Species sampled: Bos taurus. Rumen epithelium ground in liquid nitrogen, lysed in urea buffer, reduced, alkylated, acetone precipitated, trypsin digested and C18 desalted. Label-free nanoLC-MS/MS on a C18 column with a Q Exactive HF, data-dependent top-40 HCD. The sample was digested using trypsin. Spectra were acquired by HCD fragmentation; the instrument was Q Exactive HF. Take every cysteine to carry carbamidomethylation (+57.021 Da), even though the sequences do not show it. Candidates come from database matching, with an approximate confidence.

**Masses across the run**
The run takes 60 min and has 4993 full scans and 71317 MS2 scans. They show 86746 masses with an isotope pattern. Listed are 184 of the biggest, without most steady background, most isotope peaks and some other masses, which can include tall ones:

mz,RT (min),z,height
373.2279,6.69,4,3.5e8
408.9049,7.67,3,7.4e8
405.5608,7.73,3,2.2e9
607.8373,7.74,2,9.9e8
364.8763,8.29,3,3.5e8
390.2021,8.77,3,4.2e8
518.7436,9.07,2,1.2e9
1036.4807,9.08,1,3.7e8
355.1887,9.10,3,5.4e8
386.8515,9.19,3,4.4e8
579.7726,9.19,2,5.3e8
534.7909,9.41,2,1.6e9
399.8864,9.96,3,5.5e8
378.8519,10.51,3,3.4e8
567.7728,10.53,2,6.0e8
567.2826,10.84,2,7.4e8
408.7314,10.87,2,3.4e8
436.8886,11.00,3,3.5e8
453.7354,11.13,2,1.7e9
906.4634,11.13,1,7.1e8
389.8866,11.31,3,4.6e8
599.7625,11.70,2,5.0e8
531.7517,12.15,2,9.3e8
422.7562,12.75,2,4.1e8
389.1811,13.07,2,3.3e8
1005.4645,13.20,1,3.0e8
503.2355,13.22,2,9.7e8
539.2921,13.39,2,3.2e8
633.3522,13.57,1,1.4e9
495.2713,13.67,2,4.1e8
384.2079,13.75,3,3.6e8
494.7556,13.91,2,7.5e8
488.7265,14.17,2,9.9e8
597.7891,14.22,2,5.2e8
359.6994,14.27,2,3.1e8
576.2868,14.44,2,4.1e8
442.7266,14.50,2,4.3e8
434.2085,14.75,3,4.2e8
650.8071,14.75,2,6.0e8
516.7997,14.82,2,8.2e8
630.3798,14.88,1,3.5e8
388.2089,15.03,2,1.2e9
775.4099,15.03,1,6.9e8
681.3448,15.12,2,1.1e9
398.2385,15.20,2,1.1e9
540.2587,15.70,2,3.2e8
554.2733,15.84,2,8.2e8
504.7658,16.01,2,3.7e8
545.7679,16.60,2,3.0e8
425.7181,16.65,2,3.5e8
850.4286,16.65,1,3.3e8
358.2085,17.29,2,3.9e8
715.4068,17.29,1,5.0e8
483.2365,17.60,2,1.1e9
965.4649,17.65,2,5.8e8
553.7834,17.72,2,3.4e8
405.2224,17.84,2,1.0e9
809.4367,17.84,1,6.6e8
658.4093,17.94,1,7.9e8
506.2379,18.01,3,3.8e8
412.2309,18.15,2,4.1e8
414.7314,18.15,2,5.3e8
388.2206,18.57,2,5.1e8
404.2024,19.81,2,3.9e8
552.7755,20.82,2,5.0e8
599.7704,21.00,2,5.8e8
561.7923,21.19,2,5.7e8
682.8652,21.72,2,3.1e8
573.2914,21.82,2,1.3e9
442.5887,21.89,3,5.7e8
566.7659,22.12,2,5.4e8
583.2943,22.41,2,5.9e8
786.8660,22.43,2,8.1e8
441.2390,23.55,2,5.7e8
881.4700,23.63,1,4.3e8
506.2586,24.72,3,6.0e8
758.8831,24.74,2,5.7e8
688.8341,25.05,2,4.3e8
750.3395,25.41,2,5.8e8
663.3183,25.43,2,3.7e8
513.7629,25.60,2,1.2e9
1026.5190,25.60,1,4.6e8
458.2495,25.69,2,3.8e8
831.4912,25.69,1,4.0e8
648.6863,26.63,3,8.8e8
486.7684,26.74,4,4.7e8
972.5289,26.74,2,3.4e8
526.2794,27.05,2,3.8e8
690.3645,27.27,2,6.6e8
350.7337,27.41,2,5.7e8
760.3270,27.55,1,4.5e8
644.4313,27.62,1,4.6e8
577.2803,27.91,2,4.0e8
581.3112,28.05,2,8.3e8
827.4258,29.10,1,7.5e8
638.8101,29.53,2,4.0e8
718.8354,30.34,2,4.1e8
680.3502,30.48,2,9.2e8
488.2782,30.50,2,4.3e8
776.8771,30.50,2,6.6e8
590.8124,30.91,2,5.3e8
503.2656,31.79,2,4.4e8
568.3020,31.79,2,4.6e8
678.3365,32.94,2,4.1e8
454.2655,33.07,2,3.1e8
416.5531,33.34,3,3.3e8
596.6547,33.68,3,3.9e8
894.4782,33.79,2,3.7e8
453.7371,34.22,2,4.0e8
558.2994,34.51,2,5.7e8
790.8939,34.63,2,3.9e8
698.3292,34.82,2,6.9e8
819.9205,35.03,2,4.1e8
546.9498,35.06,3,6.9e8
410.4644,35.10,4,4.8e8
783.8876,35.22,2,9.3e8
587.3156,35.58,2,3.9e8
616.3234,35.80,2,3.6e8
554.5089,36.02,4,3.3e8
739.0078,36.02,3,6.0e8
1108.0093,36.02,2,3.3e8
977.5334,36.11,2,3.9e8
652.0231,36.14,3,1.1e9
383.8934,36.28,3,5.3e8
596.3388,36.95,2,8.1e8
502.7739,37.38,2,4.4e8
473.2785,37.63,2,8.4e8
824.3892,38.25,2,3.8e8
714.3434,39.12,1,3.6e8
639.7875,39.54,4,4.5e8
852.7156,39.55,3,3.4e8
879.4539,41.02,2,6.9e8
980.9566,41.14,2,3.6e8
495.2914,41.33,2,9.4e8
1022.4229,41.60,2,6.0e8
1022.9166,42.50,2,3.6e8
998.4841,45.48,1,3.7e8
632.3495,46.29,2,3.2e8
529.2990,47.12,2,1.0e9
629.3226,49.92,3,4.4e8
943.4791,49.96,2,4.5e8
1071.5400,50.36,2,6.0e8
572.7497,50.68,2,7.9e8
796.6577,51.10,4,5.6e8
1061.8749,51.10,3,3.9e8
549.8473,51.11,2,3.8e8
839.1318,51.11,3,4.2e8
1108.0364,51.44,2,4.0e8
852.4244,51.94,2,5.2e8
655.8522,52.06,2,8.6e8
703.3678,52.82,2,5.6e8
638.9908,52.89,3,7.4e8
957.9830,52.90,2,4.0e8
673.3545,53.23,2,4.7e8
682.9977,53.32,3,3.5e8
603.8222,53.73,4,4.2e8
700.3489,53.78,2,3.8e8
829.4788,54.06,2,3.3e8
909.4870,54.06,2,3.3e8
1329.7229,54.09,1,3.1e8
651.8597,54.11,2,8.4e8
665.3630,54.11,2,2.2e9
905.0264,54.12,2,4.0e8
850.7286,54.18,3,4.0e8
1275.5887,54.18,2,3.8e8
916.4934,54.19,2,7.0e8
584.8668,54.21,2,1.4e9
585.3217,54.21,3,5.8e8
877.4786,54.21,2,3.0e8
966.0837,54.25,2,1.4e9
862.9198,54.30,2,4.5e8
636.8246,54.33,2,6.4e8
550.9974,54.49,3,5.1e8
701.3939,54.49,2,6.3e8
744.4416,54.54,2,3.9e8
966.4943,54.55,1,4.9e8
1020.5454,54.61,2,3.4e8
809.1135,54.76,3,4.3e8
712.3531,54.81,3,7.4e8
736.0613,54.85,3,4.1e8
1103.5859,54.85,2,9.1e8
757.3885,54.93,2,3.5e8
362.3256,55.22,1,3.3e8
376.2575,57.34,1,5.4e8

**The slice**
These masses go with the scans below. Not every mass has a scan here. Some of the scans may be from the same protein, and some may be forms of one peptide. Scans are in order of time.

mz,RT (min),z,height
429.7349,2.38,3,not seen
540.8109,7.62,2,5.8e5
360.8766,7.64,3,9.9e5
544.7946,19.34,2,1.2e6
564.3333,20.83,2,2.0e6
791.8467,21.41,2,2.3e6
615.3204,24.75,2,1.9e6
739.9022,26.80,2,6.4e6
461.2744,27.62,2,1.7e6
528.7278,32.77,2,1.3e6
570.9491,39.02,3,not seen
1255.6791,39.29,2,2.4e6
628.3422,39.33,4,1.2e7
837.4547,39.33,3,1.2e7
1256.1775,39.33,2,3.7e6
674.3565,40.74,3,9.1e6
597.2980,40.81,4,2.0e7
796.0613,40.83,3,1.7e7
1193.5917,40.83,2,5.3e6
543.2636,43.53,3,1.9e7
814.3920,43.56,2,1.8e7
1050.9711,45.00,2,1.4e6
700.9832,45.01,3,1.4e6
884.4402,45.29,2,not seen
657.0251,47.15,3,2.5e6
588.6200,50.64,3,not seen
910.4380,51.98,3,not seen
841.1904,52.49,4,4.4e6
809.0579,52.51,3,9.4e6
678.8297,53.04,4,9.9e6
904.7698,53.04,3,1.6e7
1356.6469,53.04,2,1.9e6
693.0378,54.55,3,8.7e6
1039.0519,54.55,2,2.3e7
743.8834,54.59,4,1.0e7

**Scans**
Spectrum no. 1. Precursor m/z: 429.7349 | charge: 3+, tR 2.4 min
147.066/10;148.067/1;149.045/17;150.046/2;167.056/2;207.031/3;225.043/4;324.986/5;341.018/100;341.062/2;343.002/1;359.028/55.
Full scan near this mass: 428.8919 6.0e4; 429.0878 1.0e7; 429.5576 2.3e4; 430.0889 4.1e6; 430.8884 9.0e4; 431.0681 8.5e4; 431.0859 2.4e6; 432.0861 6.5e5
Peak annotations: none
Proposed peptides: unidentified

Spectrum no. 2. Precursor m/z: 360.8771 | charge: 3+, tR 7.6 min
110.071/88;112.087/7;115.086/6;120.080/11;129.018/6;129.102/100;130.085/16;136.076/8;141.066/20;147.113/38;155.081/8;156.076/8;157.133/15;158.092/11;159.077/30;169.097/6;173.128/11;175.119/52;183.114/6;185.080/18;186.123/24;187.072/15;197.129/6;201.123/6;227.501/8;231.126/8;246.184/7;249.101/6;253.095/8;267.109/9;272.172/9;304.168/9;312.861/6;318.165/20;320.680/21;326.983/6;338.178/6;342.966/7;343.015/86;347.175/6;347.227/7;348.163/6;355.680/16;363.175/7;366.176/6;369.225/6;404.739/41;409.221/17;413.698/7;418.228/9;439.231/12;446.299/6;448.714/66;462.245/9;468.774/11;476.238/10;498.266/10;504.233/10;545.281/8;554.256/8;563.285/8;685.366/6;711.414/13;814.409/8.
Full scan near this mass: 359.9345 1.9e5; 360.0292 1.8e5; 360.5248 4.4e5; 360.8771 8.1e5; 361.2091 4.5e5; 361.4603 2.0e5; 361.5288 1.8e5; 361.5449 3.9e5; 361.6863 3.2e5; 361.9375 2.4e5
Peak annotations:
y1-H2O	129.102
Imm-H	110.071
y8^2+	404.739
y1	147.113
b7^2+	318.165
b5-H2O	409.221
y1-NH3	130.085
y7	711.414
b6	498.266
b9^2+	418.228
PGAHV internal	462.245
y2	246.184
PGAH internal	363.175
y3	347.227
y9^3+	312.861
y4	446.299
Proposed peptides:
#1 SGKPGAHVTVK [99%]

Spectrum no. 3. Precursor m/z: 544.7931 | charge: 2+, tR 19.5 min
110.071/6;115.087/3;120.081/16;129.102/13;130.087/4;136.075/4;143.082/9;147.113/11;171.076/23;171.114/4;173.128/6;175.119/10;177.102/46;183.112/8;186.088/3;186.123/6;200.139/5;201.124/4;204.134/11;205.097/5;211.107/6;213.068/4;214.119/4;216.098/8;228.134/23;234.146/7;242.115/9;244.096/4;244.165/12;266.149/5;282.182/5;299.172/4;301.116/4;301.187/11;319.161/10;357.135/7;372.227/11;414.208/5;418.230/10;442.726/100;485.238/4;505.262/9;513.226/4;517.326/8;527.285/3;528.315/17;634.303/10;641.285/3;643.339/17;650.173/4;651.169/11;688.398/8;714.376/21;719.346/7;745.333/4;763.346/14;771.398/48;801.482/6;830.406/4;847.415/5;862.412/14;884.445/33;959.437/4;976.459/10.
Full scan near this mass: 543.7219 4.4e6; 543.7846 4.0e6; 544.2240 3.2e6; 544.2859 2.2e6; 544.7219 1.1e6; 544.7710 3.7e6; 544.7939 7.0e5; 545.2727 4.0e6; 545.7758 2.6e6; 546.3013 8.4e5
Peak annotations: none
Proposed peptides: no peptide assigned

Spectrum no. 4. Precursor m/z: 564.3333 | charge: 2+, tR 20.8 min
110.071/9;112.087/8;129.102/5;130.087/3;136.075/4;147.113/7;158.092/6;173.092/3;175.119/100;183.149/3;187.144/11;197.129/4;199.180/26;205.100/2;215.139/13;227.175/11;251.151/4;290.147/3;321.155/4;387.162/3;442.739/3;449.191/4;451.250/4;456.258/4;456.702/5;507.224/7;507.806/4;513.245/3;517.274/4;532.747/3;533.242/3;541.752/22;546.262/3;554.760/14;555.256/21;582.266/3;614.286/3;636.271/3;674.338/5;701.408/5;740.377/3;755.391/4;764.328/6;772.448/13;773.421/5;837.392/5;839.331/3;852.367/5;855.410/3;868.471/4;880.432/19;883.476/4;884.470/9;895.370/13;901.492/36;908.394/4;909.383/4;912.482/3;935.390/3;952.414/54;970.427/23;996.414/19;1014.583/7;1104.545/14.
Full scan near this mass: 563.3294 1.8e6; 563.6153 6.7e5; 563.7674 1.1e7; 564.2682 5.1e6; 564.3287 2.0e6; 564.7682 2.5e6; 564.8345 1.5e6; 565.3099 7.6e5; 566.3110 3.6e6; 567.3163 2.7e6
Peak annotations:
y8	901.492
a2	199.180
y7	772.448
b2	227.175
y8-NH3	884.470
Imm-R-NH3	112.087
y9	1014.583
y1	147.113
y1-H2O	129.102
y6	701.408
b8	868.471
y8^2+	451.250
y8-H2O	883.476
y1-NH3	130.087
y8-NH3^2+	442.739
Proposed peptides:
#1 LLEAGRPMIK [99%]

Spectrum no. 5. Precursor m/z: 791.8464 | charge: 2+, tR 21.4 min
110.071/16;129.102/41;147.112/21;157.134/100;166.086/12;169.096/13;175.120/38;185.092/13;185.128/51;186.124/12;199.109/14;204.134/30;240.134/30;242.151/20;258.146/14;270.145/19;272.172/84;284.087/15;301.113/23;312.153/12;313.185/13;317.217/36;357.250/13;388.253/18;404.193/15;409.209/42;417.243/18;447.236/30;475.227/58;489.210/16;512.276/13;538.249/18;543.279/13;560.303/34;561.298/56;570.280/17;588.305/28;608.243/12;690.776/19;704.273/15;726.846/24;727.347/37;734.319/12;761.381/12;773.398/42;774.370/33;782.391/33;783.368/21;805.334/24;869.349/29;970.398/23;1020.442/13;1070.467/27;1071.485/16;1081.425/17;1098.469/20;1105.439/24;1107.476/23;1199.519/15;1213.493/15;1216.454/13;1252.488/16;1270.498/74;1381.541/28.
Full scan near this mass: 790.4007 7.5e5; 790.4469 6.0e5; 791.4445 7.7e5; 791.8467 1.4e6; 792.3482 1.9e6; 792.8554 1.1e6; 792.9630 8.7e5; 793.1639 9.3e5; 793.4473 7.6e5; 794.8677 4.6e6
Peak annotations:
a2	157.134
y11	1270.498
b2	185.128
y3	409.209
y7	869.349
y12-NH3	1381.541
QGD internal	301.113
y8	970.398
b8-H2O	783.368
y9	1098.469
y12-H2O^2+	690.776
y4	538.249
y9-NH3	1081.425
y11-H2O	1252.488
y10	1213.493
b3	313.185
y1	166.086
Proposed peptides:
#1 ALQGDQTSDEEKDF [99%]

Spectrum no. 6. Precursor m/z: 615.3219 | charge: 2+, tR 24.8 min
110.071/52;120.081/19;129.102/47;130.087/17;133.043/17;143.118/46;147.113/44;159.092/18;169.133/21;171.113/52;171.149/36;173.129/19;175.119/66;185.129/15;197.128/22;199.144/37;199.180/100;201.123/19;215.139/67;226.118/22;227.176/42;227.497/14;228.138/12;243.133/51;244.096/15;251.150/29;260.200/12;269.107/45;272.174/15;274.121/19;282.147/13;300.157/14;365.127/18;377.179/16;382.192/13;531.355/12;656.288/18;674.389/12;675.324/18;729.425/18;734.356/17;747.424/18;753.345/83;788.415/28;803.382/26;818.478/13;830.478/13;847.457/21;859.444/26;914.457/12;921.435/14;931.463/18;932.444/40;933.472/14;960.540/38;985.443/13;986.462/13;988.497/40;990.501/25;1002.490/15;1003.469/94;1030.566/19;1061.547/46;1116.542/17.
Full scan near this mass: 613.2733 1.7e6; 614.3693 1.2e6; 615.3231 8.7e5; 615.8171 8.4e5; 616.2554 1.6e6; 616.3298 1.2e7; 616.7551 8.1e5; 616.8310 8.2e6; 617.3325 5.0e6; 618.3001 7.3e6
Peak annotations:
a2	199.180
y8	1003.469
y1	175.119
b2	227.176
y7	932.444
y6	803.382
y5	675.324
y9	1116.542
y8-NH3	986.462
y8-H2O	985.443
Proposed peptides:
#1 LLAEQEELER [99%]

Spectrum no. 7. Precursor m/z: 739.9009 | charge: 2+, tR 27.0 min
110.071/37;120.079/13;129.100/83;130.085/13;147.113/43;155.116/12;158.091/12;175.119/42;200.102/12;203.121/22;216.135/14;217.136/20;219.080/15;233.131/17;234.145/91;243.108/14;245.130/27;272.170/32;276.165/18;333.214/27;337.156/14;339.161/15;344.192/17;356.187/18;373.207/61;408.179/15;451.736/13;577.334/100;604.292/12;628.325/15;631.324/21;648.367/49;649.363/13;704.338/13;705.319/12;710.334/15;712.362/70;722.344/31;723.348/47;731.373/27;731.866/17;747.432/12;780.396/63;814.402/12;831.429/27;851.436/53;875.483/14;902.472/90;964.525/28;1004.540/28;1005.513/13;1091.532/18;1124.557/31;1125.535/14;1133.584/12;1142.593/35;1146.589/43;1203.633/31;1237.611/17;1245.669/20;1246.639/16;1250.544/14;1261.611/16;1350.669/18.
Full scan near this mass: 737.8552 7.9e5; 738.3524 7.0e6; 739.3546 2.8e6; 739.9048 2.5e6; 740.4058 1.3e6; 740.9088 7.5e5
Peak annotations:
y5	577.334
y2	234.145
b8	902.472
y1-H2O	129.100
y6	648.367
y1	147.113
b10	1146.589
y11	1203.633
y9	1004.540
b7	831.429
y3	333.214
b11	1245.669
b2	276.165
y2-H2O	216.135
y8	875.483
b8^2+	451.736
y1-NH3	130.085
Imm-F	120.079
y7	747.432
b7-NH3	814.402
Proposed peptides:
#1 KFAQEQVAPFVSK [99%]

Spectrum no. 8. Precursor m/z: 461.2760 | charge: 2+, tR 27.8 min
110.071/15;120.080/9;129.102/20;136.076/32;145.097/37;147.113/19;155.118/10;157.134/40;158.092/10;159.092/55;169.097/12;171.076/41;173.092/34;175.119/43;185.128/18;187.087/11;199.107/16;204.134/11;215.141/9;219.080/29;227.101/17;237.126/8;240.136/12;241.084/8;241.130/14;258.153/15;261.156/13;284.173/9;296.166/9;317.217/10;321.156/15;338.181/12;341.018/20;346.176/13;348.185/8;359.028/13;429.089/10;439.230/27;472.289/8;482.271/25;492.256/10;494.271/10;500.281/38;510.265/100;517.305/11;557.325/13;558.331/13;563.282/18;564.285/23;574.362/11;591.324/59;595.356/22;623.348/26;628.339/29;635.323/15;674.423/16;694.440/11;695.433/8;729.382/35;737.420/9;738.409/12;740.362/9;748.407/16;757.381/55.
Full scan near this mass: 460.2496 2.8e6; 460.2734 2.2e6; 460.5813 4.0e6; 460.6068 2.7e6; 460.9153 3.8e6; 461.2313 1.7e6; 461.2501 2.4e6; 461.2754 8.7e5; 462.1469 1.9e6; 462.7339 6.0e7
Peak annotations:
a2	157.134
Imm-Y	136.076
y1-H2O	129.102
y1	147.113
b2	185.128
y2	261.156
y5-NH3	557.325
y6	737.420
Proposed peptides:
#1 ALYTLVNK [60%]
#2 none of these [40%]

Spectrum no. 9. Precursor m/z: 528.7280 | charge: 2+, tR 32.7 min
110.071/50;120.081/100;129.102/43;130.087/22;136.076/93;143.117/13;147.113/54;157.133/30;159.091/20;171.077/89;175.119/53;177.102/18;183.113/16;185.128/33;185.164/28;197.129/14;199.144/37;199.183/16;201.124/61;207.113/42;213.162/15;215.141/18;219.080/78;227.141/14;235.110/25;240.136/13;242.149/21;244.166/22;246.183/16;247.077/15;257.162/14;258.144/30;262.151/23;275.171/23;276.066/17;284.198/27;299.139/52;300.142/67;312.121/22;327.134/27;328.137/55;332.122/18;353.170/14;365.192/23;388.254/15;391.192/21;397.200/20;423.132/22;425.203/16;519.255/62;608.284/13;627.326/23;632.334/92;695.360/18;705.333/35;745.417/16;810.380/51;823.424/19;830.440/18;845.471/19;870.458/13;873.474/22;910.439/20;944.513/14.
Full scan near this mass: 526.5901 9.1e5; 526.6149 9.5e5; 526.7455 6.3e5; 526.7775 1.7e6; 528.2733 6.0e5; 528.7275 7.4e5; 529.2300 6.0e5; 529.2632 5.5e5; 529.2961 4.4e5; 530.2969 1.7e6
Peak annotations:
Imm-F	120.081
a2	219.080
y1	147.113
y6	810.380
y1-H2O	129.102
y2-NH3	258.144
y2	275.171
y1-NH3	130.087
DCF internal	423.132
y5	695.360
y3	388.254
b2	247.077
y2-H2O	257.162
Proposed peptides:
#1 DMDCFLQK [99%]

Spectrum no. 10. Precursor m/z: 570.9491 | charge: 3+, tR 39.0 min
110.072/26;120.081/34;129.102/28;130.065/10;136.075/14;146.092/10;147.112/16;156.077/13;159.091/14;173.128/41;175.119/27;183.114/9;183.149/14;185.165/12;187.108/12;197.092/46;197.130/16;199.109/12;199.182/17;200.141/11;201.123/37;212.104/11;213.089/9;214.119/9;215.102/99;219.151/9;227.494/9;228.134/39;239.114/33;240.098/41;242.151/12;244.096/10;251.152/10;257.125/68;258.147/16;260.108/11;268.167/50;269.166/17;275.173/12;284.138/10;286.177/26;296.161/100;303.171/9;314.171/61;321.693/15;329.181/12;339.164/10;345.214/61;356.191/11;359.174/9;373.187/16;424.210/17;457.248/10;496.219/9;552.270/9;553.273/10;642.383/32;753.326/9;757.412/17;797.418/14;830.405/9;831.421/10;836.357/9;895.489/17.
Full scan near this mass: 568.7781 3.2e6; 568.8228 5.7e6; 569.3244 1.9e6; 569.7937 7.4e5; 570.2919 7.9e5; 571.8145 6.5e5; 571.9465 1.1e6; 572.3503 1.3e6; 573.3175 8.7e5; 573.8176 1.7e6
Peak annotations:
y3	345.214
y6	642.383
y1-H2O	129.102
y7	757.412
y1	147.112
y6^2+	321.693
Imm-W	159.091
b2	212.104
b6	753.326
b7-H2O	836.357
Proposed peptides:
#1 NPEPWETVDPTVPTK at M+1 [80%]
#2 none of these [20%]

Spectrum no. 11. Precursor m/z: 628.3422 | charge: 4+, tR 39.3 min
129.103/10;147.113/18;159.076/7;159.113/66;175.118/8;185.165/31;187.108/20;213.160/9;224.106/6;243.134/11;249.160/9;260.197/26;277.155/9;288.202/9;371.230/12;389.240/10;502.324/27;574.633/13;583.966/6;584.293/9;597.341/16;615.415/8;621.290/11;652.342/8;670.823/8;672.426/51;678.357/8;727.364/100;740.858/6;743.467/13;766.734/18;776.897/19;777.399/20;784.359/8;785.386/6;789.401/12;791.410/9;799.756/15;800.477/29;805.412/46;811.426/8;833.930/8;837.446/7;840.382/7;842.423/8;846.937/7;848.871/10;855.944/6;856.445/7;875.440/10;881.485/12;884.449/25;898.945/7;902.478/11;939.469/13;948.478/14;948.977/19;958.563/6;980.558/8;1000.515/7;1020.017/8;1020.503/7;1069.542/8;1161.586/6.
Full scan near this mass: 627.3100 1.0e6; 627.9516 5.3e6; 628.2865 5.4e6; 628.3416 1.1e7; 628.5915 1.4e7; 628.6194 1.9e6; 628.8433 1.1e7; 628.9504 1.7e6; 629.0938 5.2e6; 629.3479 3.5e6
Peak annotations:
b12^2+	727.364
y6	672.426
b14^2+	805.412
a2	185.165
y8	800.477
y4	502.324
y2	260.197
b16^2+	884.449
b13^2+ isotope	777.399
b18^2+ isotope	948.977
b13^2+	776.897
y21^3+	766.734
y1	147.113
y22^3+	799.756
b18^2+	948.478
b18-H2O^2+	939.469
y7	743.467
y3-H2O	371.230
EL internal	243.134
y3	389.240
b16-H2O^2+	875.440
y1-H2O	129.103
b2	213.160
y5	615.415
b7	811.426
b15^2+ isotope	856.445
GT internal	159.076
b15-H2O^2+	846.937
y10	958.563
b15^2+	855.944
Proposed peptides:
#1 IVSRPEELREEDVGTGAGLLEIK [99%]
Further peaks fit a co-eluting peptide: SVENCMCVLHNLSYR, charge 3, m/z 627.95; its peaks: y1 175.118, b2 187.108, y5 652.342, y6 789.401, y7 902.478, y9 1161.586

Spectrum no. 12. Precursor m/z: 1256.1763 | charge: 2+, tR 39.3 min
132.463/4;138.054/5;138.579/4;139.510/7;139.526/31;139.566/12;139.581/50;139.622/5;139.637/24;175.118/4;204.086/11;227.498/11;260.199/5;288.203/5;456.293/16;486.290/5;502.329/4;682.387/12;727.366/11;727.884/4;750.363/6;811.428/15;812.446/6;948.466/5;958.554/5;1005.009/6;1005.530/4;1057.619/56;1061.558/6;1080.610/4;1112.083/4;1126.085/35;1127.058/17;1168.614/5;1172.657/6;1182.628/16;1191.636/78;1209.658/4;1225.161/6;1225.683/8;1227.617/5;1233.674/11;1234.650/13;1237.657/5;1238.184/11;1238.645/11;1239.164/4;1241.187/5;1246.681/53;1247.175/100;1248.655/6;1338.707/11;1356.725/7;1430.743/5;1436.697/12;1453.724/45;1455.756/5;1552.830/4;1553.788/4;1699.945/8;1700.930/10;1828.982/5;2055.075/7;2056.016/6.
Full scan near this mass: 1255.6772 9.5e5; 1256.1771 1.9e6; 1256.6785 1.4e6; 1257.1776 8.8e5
Peak annotations:
precursor-NH3^2+	1247.175
b10-H2O	1191.636
y11	1057.619
precursor-H2O^2+	1246.681
b12	1453.724
b21^2+	1126.085
b22^2+	1182.628
b4	456.293
b7	811.428
b6	682.387
b12-NH3	1436.697
b12^2+	727.366
b11	1338.707
y16	1699.945
y19	2055.075
b19^2+	1005.009
y12	1172.657
b20^2+	1061.558
y17	1828.982
y10	958.554
b18^2+	948.466
y14	1430.743
y2	260.199
b9	1080.610
y4	502.329
b10	1209.658
Proposed peptides:
#1 IVSRPEELREEDVGTGAGLLEIK at M+1 [99%]

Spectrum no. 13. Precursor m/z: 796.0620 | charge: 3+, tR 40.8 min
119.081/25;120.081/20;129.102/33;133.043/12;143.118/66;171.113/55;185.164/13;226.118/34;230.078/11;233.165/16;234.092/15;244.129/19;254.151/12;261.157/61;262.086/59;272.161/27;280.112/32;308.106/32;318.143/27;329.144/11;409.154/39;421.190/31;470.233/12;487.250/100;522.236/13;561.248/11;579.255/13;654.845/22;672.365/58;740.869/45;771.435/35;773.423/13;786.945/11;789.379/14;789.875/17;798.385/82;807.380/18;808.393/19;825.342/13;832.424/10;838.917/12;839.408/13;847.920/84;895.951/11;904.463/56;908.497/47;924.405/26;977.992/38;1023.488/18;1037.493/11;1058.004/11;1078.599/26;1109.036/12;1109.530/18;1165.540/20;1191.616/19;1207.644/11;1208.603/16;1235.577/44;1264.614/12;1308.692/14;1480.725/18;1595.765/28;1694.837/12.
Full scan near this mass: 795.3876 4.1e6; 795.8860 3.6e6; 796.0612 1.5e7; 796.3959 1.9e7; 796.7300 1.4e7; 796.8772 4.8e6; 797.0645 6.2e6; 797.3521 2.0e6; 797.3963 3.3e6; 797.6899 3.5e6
Peak annotations:
y4	487.250
y16^2+	847.920
y15^2+	798.385
a2	143.118
y2	261.157
TC internal	262.086
y6	672.365
y17^2+	904.463
b2	171.113
y8	908.497
y14^2+	740.869
TCF internal	409.154
y18^2+	977.992
y7	771.435
y1-H2O	129.102
CF internal	308.106
CF-CO internal	280.112
CFL internal	421.190
y15	1595.765
b3	272.161
y10	1078.599
y12^2+	654.845
Imm-F	120.081
y4^2+	244.129
y14	1480.725
y15-NH3^2+	789.875
TC-CO internal	234.092
y12	1308.692
y15-H2O^2+	789.379
y16-NH3^2+	839.408
b5	579.255
ITCF internal	522.236
b3-H2O	254.151
y16-H2O^2+	838.917
Imm-C(cam)	133.043
y16	1694.837
y19^2+	1058.004
y11	1207.644
y17-NH3^2+	895.951
b5-H2O	561.248
Proposed peptides:
#1 GITCFLVDGDTEGLHVGKPENK [99%]

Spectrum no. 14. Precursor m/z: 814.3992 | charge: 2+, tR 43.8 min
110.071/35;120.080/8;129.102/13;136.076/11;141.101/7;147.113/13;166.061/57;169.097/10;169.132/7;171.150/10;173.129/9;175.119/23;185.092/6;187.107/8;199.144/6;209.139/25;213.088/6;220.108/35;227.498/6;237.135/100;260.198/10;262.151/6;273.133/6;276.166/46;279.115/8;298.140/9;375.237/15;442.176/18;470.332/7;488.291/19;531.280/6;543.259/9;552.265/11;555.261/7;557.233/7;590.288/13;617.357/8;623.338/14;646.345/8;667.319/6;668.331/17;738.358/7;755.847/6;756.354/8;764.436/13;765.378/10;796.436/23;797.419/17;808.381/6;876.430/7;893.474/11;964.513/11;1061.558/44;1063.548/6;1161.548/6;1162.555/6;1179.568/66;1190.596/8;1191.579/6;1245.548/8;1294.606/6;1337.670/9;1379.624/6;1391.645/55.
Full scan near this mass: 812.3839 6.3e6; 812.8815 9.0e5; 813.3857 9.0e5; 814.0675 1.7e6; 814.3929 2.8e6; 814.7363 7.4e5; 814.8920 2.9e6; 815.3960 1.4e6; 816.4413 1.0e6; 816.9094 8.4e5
Peak annotations:
b2	237.135
y10	1179.568
y12	1391.645
Imm-H	110.071
a2	209.139
y5	623.338
y1	147.113
y10^2+	590.288
y1-H2O	129.102
y13-NH3^2+	756.354
Imm-F	120.080
y6	738.358
PGTWD internal	557.233
y10-NH3	1162.555
y10-H2O	1161.548
y13-H2O^2+	755.847
y11	1294.606
Proposed peptides:
#1 VHPDPGTWDSFLEK [90%]

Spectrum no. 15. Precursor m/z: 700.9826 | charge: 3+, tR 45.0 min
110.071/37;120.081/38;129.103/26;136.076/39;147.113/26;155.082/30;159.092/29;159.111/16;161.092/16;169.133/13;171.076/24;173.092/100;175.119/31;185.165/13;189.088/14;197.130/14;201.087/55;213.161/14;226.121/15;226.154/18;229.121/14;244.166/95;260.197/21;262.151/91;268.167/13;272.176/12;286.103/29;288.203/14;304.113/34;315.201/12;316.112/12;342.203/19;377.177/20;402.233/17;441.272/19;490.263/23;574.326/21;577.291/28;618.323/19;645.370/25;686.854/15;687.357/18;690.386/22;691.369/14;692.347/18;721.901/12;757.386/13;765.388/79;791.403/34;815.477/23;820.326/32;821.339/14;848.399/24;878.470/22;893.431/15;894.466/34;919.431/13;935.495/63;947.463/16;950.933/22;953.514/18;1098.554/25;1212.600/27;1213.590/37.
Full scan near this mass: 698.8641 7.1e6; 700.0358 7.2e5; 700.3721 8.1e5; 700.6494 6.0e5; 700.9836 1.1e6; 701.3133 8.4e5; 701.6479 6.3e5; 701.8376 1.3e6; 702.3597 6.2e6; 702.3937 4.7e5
Peak annotations:
a2	173.092
y2	244.166
y8-H2O	935.495
b2	201.087
Imm-Y	136.076
Imm-F	120.081
Imm-H	110.071
y10	1212.600
y1	147.113
y1-H2O	129.103
y6-NH3	645.370
y16^2+	950.933
y8	953.514
y2-H2O	226.154
y4	402.233
y15^2+	893.431
b3	316.112
y3	315.201
Proposed peptides:
#1 AEDSGEYHCVYQFLSAPK [90%]

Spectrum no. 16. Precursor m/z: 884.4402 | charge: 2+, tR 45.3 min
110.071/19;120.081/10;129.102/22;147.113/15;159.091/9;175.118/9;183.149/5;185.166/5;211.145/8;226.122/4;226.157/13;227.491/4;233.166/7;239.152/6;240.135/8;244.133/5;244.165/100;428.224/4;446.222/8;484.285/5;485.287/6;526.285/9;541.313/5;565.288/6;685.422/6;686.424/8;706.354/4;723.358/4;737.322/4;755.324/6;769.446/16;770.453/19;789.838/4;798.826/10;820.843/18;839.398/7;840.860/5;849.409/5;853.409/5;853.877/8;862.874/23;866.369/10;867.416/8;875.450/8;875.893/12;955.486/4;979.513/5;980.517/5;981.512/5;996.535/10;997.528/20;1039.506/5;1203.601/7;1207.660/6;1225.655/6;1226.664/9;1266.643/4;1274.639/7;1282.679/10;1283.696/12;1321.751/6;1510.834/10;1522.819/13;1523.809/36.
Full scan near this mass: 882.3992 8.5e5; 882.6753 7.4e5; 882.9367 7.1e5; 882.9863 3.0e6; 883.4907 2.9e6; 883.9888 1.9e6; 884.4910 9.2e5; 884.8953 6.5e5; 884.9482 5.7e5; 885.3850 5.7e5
Peak annotations:
y1-H2O	129.102
b9	997.528
Imm-H	110.071
y1	147.113
Imm-F	120.081
Imm-W	159.091
y8-NH3	867.416
y12	1274.639
y11	1203.601
b5	565.288
b9-H2O 2nd isotope	981.512
y10-NH3	1039.506
b9-H2O isotope	980.517
b9-H2O	979.513
y13^2+	706.354
y9	955.486
y4	428.224
Proposed peptides:
#1 GIWHAFTALDLDHSGK [99%]

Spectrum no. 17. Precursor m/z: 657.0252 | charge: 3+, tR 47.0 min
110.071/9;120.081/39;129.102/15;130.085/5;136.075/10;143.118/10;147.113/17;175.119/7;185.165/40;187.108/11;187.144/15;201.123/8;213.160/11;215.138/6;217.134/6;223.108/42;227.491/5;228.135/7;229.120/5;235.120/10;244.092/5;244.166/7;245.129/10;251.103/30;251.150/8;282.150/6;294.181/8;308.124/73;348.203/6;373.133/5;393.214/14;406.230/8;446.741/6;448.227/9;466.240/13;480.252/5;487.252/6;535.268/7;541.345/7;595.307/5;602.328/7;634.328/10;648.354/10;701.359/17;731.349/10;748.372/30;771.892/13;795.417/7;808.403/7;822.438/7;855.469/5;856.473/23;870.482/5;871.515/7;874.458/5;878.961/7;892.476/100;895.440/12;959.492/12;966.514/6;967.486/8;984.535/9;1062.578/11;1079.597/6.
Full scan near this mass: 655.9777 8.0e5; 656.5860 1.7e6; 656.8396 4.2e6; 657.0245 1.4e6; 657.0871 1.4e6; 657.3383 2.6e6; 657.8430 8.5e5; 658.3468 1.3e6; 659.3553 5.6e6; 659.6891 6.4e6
Peak annotations:
a2	185.165
y7	856.473
y1	147.113
y1-H2O	129.102
y12^2+	771.892
b2	213.160
b8-H2O	967.486
y14^2+	878.961
y1-NH3	130.085
Proposed peptides:
#1 LVTIN[Deamidated]QEWKPIEELQK [55%]
#2 LVTINQ[Deamidated]EWKPIEELQK [15%]
#3 none of these [30%]
These differ only in where the modification sits.

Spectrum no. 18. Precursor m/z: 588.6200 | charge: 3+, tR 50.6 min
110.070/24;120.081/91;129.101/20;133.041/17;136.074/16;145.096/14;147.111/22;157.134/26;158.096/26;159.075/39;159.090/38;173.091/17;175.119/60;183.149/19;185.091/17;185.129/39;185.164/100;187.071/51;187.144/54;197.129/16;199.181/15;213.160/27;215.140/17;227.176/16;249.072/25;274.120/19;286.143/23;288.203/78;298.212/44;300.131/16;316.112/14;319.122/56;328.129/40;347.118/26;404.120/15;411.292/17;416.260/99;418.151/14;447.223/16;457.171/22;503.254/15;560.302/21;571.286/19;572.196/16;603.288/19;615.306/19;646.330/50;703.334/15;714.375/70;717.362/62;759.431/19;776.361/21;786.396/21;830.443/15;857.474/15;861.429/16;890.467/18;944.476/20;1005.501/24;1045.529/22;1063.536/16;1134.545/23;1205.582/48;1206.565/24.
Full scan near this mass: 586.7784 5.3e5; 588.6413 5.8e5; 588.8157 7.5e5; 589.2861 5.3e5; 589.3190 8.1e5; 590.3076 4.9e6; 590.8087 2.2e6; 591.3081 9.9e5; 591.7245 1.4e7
Peak annotations:
a2	185.164
y2	288.203
y1	175.119
y10	1205.582
Imm-W	159.090
b2	213.160
y8	1005.501
y9	1134.545
y6	759.431
y7	890.467
Imm-C(cam)	133.041
y8^2+	503.254
CWA internal	418.151
AED internal	316.112
Proposed peptides:
#1 VICWAEDMLDKDLR [99%]

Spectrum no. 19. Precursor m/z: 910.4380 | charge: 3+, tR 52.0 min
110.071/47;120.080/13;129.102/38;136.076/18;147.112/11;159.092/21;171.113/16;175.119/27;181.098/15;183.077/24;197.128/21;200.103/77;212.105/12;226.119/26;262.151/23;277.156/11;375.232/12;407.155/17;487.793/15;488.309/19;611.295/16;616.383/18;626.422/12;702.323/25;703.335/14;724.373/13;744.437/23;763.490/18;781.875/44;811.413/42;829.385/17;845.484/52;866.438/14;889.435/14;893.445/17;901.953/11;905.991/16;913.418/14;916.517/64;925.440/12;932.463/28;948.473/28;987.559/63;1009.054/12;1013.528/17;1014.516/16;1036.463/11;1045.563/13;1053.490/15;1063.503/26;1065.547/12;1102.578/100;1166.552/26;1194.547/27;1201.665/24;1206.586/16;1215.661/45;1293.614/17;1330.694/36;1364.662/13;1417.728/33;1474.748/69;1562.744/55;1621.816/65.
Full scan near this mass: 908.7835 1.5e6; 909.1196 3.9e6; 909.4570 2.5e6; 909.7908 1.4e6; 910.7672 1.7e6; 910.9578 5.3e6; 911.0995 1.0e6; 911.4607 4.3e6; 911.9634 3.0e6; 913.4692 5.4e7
Peak annotations:
y14	1562.744
Imm-H	110.071
y14^2+	781.875
y7	811.413
y17^2+	932.463
y8	948.473
y1	175.119
y10	1194.547
y9	1063.503
b10	1166.552
b2-NH3	226.119
b6	702.323
Imm-Y	136.076
y11	1293.614
y22^3+	829.385
y5	611.295
Imm-F	120.080
y6	724.373
b12	1364.662
Proposed peptides:
#1 KNPM[Oxidation]TNYSTIPTAVMDHSISAFMR at M+1 [70%]
#2 KNP[Oxidation]MTNYSTIPTAVMDHSISAFMR at M+1 [30%]
These differ only in where the modification sits.

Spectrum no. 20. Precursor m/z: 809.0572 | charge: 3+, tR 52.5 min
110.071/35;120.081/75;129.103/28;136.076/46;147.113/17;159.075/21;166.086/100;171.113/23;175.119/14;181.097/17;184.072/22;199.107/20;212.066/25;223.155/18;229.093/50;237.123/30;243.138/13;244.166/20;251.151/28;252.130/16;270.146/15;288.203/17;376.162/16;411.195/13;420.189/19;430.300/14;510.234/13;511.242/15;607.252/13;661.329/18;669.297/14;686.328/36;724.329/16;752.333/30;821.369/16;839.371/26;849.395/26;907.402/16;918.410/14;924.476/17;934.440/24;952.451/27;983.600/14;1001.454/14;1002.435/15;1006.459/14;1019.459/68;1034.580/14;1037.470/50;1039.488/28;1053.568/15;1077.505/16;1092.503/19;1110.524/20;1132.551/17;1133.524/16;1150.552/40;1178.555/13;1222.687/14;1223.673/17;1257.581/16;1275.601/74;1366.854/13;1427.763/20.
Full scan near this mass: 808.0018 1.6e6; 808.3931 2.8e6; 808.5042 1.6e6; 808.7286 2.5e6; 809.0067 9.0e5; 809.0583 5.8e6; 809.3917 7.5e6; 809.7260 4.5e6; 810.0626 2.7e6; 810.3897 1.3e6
Peak annotations:
y1	166.086
Imm-F	120.081
y12	1275.601
b9-H2O	1019.459
b9	1037.470
Imm-Y	136.076
b10	1150.552
b6	686.328
Imm-H	110.071
y2	237.123
b7	849.395
AV internal	171.113
SA internal	159.075
PT internal	199.107
y6	661.329
b10-H2O	1132.551
PT-H2O internal	181.097
y8	907.402
b10-NH3	1133.524
y10	1077.505
y12-H2O	1257.581
PTA internal	270.146
b6-NH3	669.297
y9	1006.459
b8-H2O	918.410
PMTNY internal	607.252
b9-H2O^2+	510.234
y11	1178.555
Proposed peptides:
#1 KNPMTNYSTIPTAVMDHSISAF [99%]

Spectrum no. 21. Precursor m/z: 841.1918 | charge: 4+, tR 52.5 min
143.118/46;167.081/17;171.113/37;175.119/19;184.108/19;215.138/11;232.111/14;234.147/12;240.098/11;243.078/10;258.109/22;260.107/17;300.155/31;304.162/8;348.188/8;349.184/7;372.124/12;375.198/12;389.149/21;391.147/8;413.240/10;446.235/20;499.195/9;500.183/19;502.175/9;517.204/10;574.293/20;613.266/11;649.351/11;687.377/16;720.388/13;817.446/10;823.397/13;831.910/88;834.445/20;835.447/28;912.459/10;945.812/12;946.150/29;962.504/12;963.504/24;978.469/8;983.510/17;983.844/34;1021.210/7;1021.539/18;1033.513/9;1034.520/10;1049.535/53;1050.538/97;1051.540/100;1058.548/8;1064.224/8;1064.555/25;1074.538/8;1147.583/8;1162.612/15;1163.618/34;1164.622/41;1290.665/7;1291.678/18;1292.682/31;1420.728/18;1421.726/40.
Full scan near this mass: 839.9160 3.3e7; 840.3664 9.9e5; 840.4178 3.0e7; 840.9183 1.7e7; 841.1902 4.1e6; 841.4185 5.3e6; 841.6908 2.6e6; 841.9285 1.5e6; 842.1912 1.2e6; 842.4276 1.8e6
Peak annotations:
a2	143.118
b2	171.113
y27^3+ isotope	983.844
b3	300.155
y26^3+ isotope	946.150
y29^3+ isotope	1064.555
y28^3+ isotope	1021.539
y27^3+	983.510
y7	720.388
y2	234.147
y26^3+	945.812
y6	649.351
b4	413.240
y29^3+	1064.224
y3	348.188
y28^3+	1021.210
Proposed peptides:
#1 GIEILTDMSRPVELSDRETLLNSAATSLNSK at M+1 [80%]
#2 none of these [20%]

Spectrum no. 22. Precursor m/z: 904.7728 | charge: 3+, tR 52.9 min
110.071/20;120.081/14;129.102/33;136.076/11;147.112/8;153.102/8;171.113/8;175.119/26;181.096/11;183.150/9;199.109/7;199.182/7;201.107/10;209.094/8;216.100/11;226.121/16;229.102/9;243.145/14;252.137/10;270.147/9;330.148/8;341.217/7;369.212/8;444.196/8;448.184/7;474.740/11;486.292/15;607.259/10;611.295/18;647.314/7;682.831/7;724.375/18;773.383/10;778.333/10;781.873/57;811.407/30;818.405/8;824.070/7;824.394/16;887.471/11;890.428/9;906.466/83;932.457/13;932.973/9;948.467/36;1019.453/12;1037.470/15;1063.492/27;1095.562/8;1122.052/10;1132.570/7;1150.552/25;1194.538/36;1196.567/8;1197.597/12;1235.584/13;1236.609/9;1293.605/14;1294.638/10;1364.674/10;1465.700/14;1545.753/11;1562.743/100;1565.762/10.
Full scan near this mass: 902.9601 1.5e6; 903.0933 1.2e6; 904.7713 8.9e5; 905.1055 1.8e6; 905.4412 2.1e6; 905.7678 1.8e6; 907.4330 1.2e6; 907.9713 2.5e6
Compared with scan 20, the neutral mass is about 287.15 Da heavier. Recurring here: that scan's b9 and b10. Shifted by that mass: scan 20's y6 to 948.467 (y8 here), y8 to 1194.538 (y10 here), y9 to 1293.605 (y11 here), y11 to 1465.700 (y13 here), y12 to 1562.743 (y14 here).
Peak annotations:
y14	1562.743
y14^2+	781.873
y10	1194.538
y8	948.467
y7	811.407
y9	1063.492
y1	175.119
b10	1150.552
Imm-H	110.071
y6	724.375
y5	611.295
b2-NH3	226.121
b9	1037.470
y13	1465.700
b2	243.145
y11	1293.605
Imm-F	120.081
y22^2+	1235.584
y17^2+	932.457
b9-H2O	1019.453
Imm-Y	136.076
PT-H2O internal	181.096
y8^2+	474.740
PM-CO internal	201.107
PM internal	229.102
PTA internal	270.147
PMT internal	330.148
AV internal	171.113
PTAV internal	369.212
y11^2+	647.314
PT internal	199.109
y12^2+	682.831
Proposed peptides:
#1 KNPMTNYSTIPTAVMDHSISAFMR [99%]

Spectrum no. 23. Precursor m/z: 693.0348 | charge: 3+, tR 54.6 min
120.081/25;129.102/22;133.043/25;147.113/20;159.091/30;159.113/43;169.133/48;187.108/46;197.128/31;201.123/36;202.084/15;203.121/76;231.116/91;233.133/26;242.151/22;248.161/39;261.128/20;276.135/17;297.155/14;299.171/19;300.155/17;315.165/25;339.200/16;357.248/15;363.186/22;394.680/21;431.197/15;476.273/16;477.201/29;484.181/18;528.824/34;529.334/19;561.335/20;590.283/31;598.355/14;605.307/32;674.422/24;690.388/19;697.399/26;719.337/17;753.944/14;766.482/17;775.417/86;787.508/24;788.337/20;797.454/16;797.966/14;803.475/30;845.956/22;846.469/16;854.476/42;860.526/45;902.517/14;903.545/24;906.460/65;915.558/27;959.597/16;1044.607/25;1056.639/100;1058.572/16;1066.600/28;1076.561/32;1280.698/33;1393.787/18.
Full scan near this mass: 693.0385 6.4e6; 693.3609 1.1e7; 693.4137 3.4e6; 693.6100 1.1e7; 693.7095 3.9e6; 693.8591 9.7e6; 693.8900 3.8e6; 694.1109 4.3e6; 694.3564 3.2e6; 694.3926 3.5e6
Peak annotations:
y7	775.417
y8	906.460
b2	187.108
a2	159.113
y2	248.161
y5	605.307
y10	1076.561
Imm-F	120.081
y1-H2O	129.102
y3	363.186
y1	147.113
IQG internal	299.171
GIE internal	300.155
y4	476.273
b10	1058.572
MGIE internal	431.197
b6	598.355
Proposed peptides:
#1 SVIQGLFQQGLMGIEIDTK [98%]
Further peaks fit a co-eluting peptide: MVVPVAALFTPLK, charge 2, m/z 693.41; its peaks: b2 231.116, y3 357.248, y8 860.526, y9 959.597, y10 1056.639

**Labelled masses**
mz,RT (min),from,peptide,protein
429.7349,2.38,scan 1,unassigned,-
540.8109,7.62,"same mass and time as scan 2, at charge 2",SGKPGAHVTVK,HNRNPA2B1
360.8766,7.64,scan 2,SGKPGAHVTVK,HNRNPA2B1
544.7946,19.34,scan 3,unassigned,-
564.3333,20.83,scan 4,LLEAGRPMIK,ACADSB
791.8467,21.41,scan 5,ALQGDQTSDEEKDF,SLIRP
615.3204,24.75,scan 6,LLAEQEELER,SWAP70
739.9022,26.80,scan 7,KFAQEQVAPFVSK,ACADSB
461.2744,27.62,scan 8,ALYTLVNK (uncertain),"MRPS27, if the peptide is right"
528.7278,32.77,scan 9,DMDCFLQK,PMM2
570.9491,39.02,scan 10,NPEPWETVDPTVPTK at M+1 (uncertain),"C10H15orf48, if the peptide is right"
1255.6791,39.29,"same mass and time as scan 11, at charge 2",IVSRPEELREEDVGTGAGLLEIK,CCT3
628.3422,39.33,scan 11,IVSRPEELREEDVGTGAGLLEIK,CCT3
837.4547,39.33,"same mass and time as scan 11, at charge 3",IVSRPEELREEDVGTGAGLLEIK,CCT3
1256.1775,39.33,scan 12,IVSRPEELREEDVGTGAGLLEIK at M+1,CCT3
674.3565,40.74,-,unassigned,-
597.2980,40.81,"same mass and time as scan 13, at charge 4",GITCFLVDGDTEGLHVGKPENK,ACADSB
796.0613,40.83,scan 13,GITCFLVDGDTEGLHVGKPENK,ACADSB
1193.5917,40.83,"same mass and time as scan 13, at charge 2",GITCFLVDGDTEGLHVGKPENK,ACADSB
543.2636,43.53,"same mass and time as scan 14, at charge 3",VHPDPGTWDSFLEK,SULT1A1
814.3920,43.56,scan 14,VHPDPGTWDSFLEK,SULT1A1
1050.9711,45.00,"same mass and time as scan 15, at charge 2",AEDSGEYHCVYQFLSAPK,NPTN
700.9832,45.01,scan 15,AEDSGEYHCVYQFLSAPK,NPTN
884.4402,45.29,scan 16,GIWHAFTALDLDHSGK,SWAP70
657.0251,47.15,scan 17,LVTIN[Deamidated]QEWKPIEELQK (uncertain),"C10H15orf48, if the peptide is right"
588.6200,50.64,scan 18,VICWAEDMLDKDLR,MRI1
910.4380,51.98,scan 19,KNPM[Oxidation]TNYSTIPTAVMDHSISAFMR at M+1 (site uncertain),SULT1A1
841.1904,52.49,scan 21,GIEILTDMSRPVELSDRETLLNSAATSLNSK at M+1 (uncertain),"a variant or close relative of CCT4, if the peptide is right"
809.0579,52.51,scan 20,KNPMTNYSTIPTAVMDHSISAF,SULT1A1
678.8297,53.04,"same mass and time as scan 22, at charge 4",KNPMTNYSTIPTAVMDHSISAFMR,SULT1A1
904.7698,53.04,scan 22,KNPMTNYSTIPTAVMDHSISAFMR,SULT1A1
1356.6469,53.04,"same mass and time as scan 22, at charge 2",KNPMTNYSTIPTAVMDHSISAFMR,SULT1A1
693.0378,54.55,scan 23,SVIQGLFQQGLMGIEIDTK,ACADSB
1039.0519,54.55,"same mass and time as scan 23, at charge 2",SVIQGLFQQGLMGIEIDTK,ACADSB
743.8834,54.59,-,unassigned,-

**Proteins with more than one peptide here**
- Scans 4, 7, 13 and 23: 4 peptides of Short/branched chain specific acyl-CoA dehydrogenase, mitochondrial (ACADSB, Q5EAD4). These scans cover residues 70-82, 92-110, 231-252 and 356-365 of its 432 residues.
- Scans 6 and 16: 2 peptides of Switch-associated protein 70 (SWAP70, P0C1G6). These scans cover residues 11-26 and 330-339 of its 585 residues.
- Scans 14, 19, 20 and 22: 3 peptides of Sulfotransferase 1A1 (SULT1A1, P50227). These scans cover residues 148-161 and 234-257 of its 295 residues.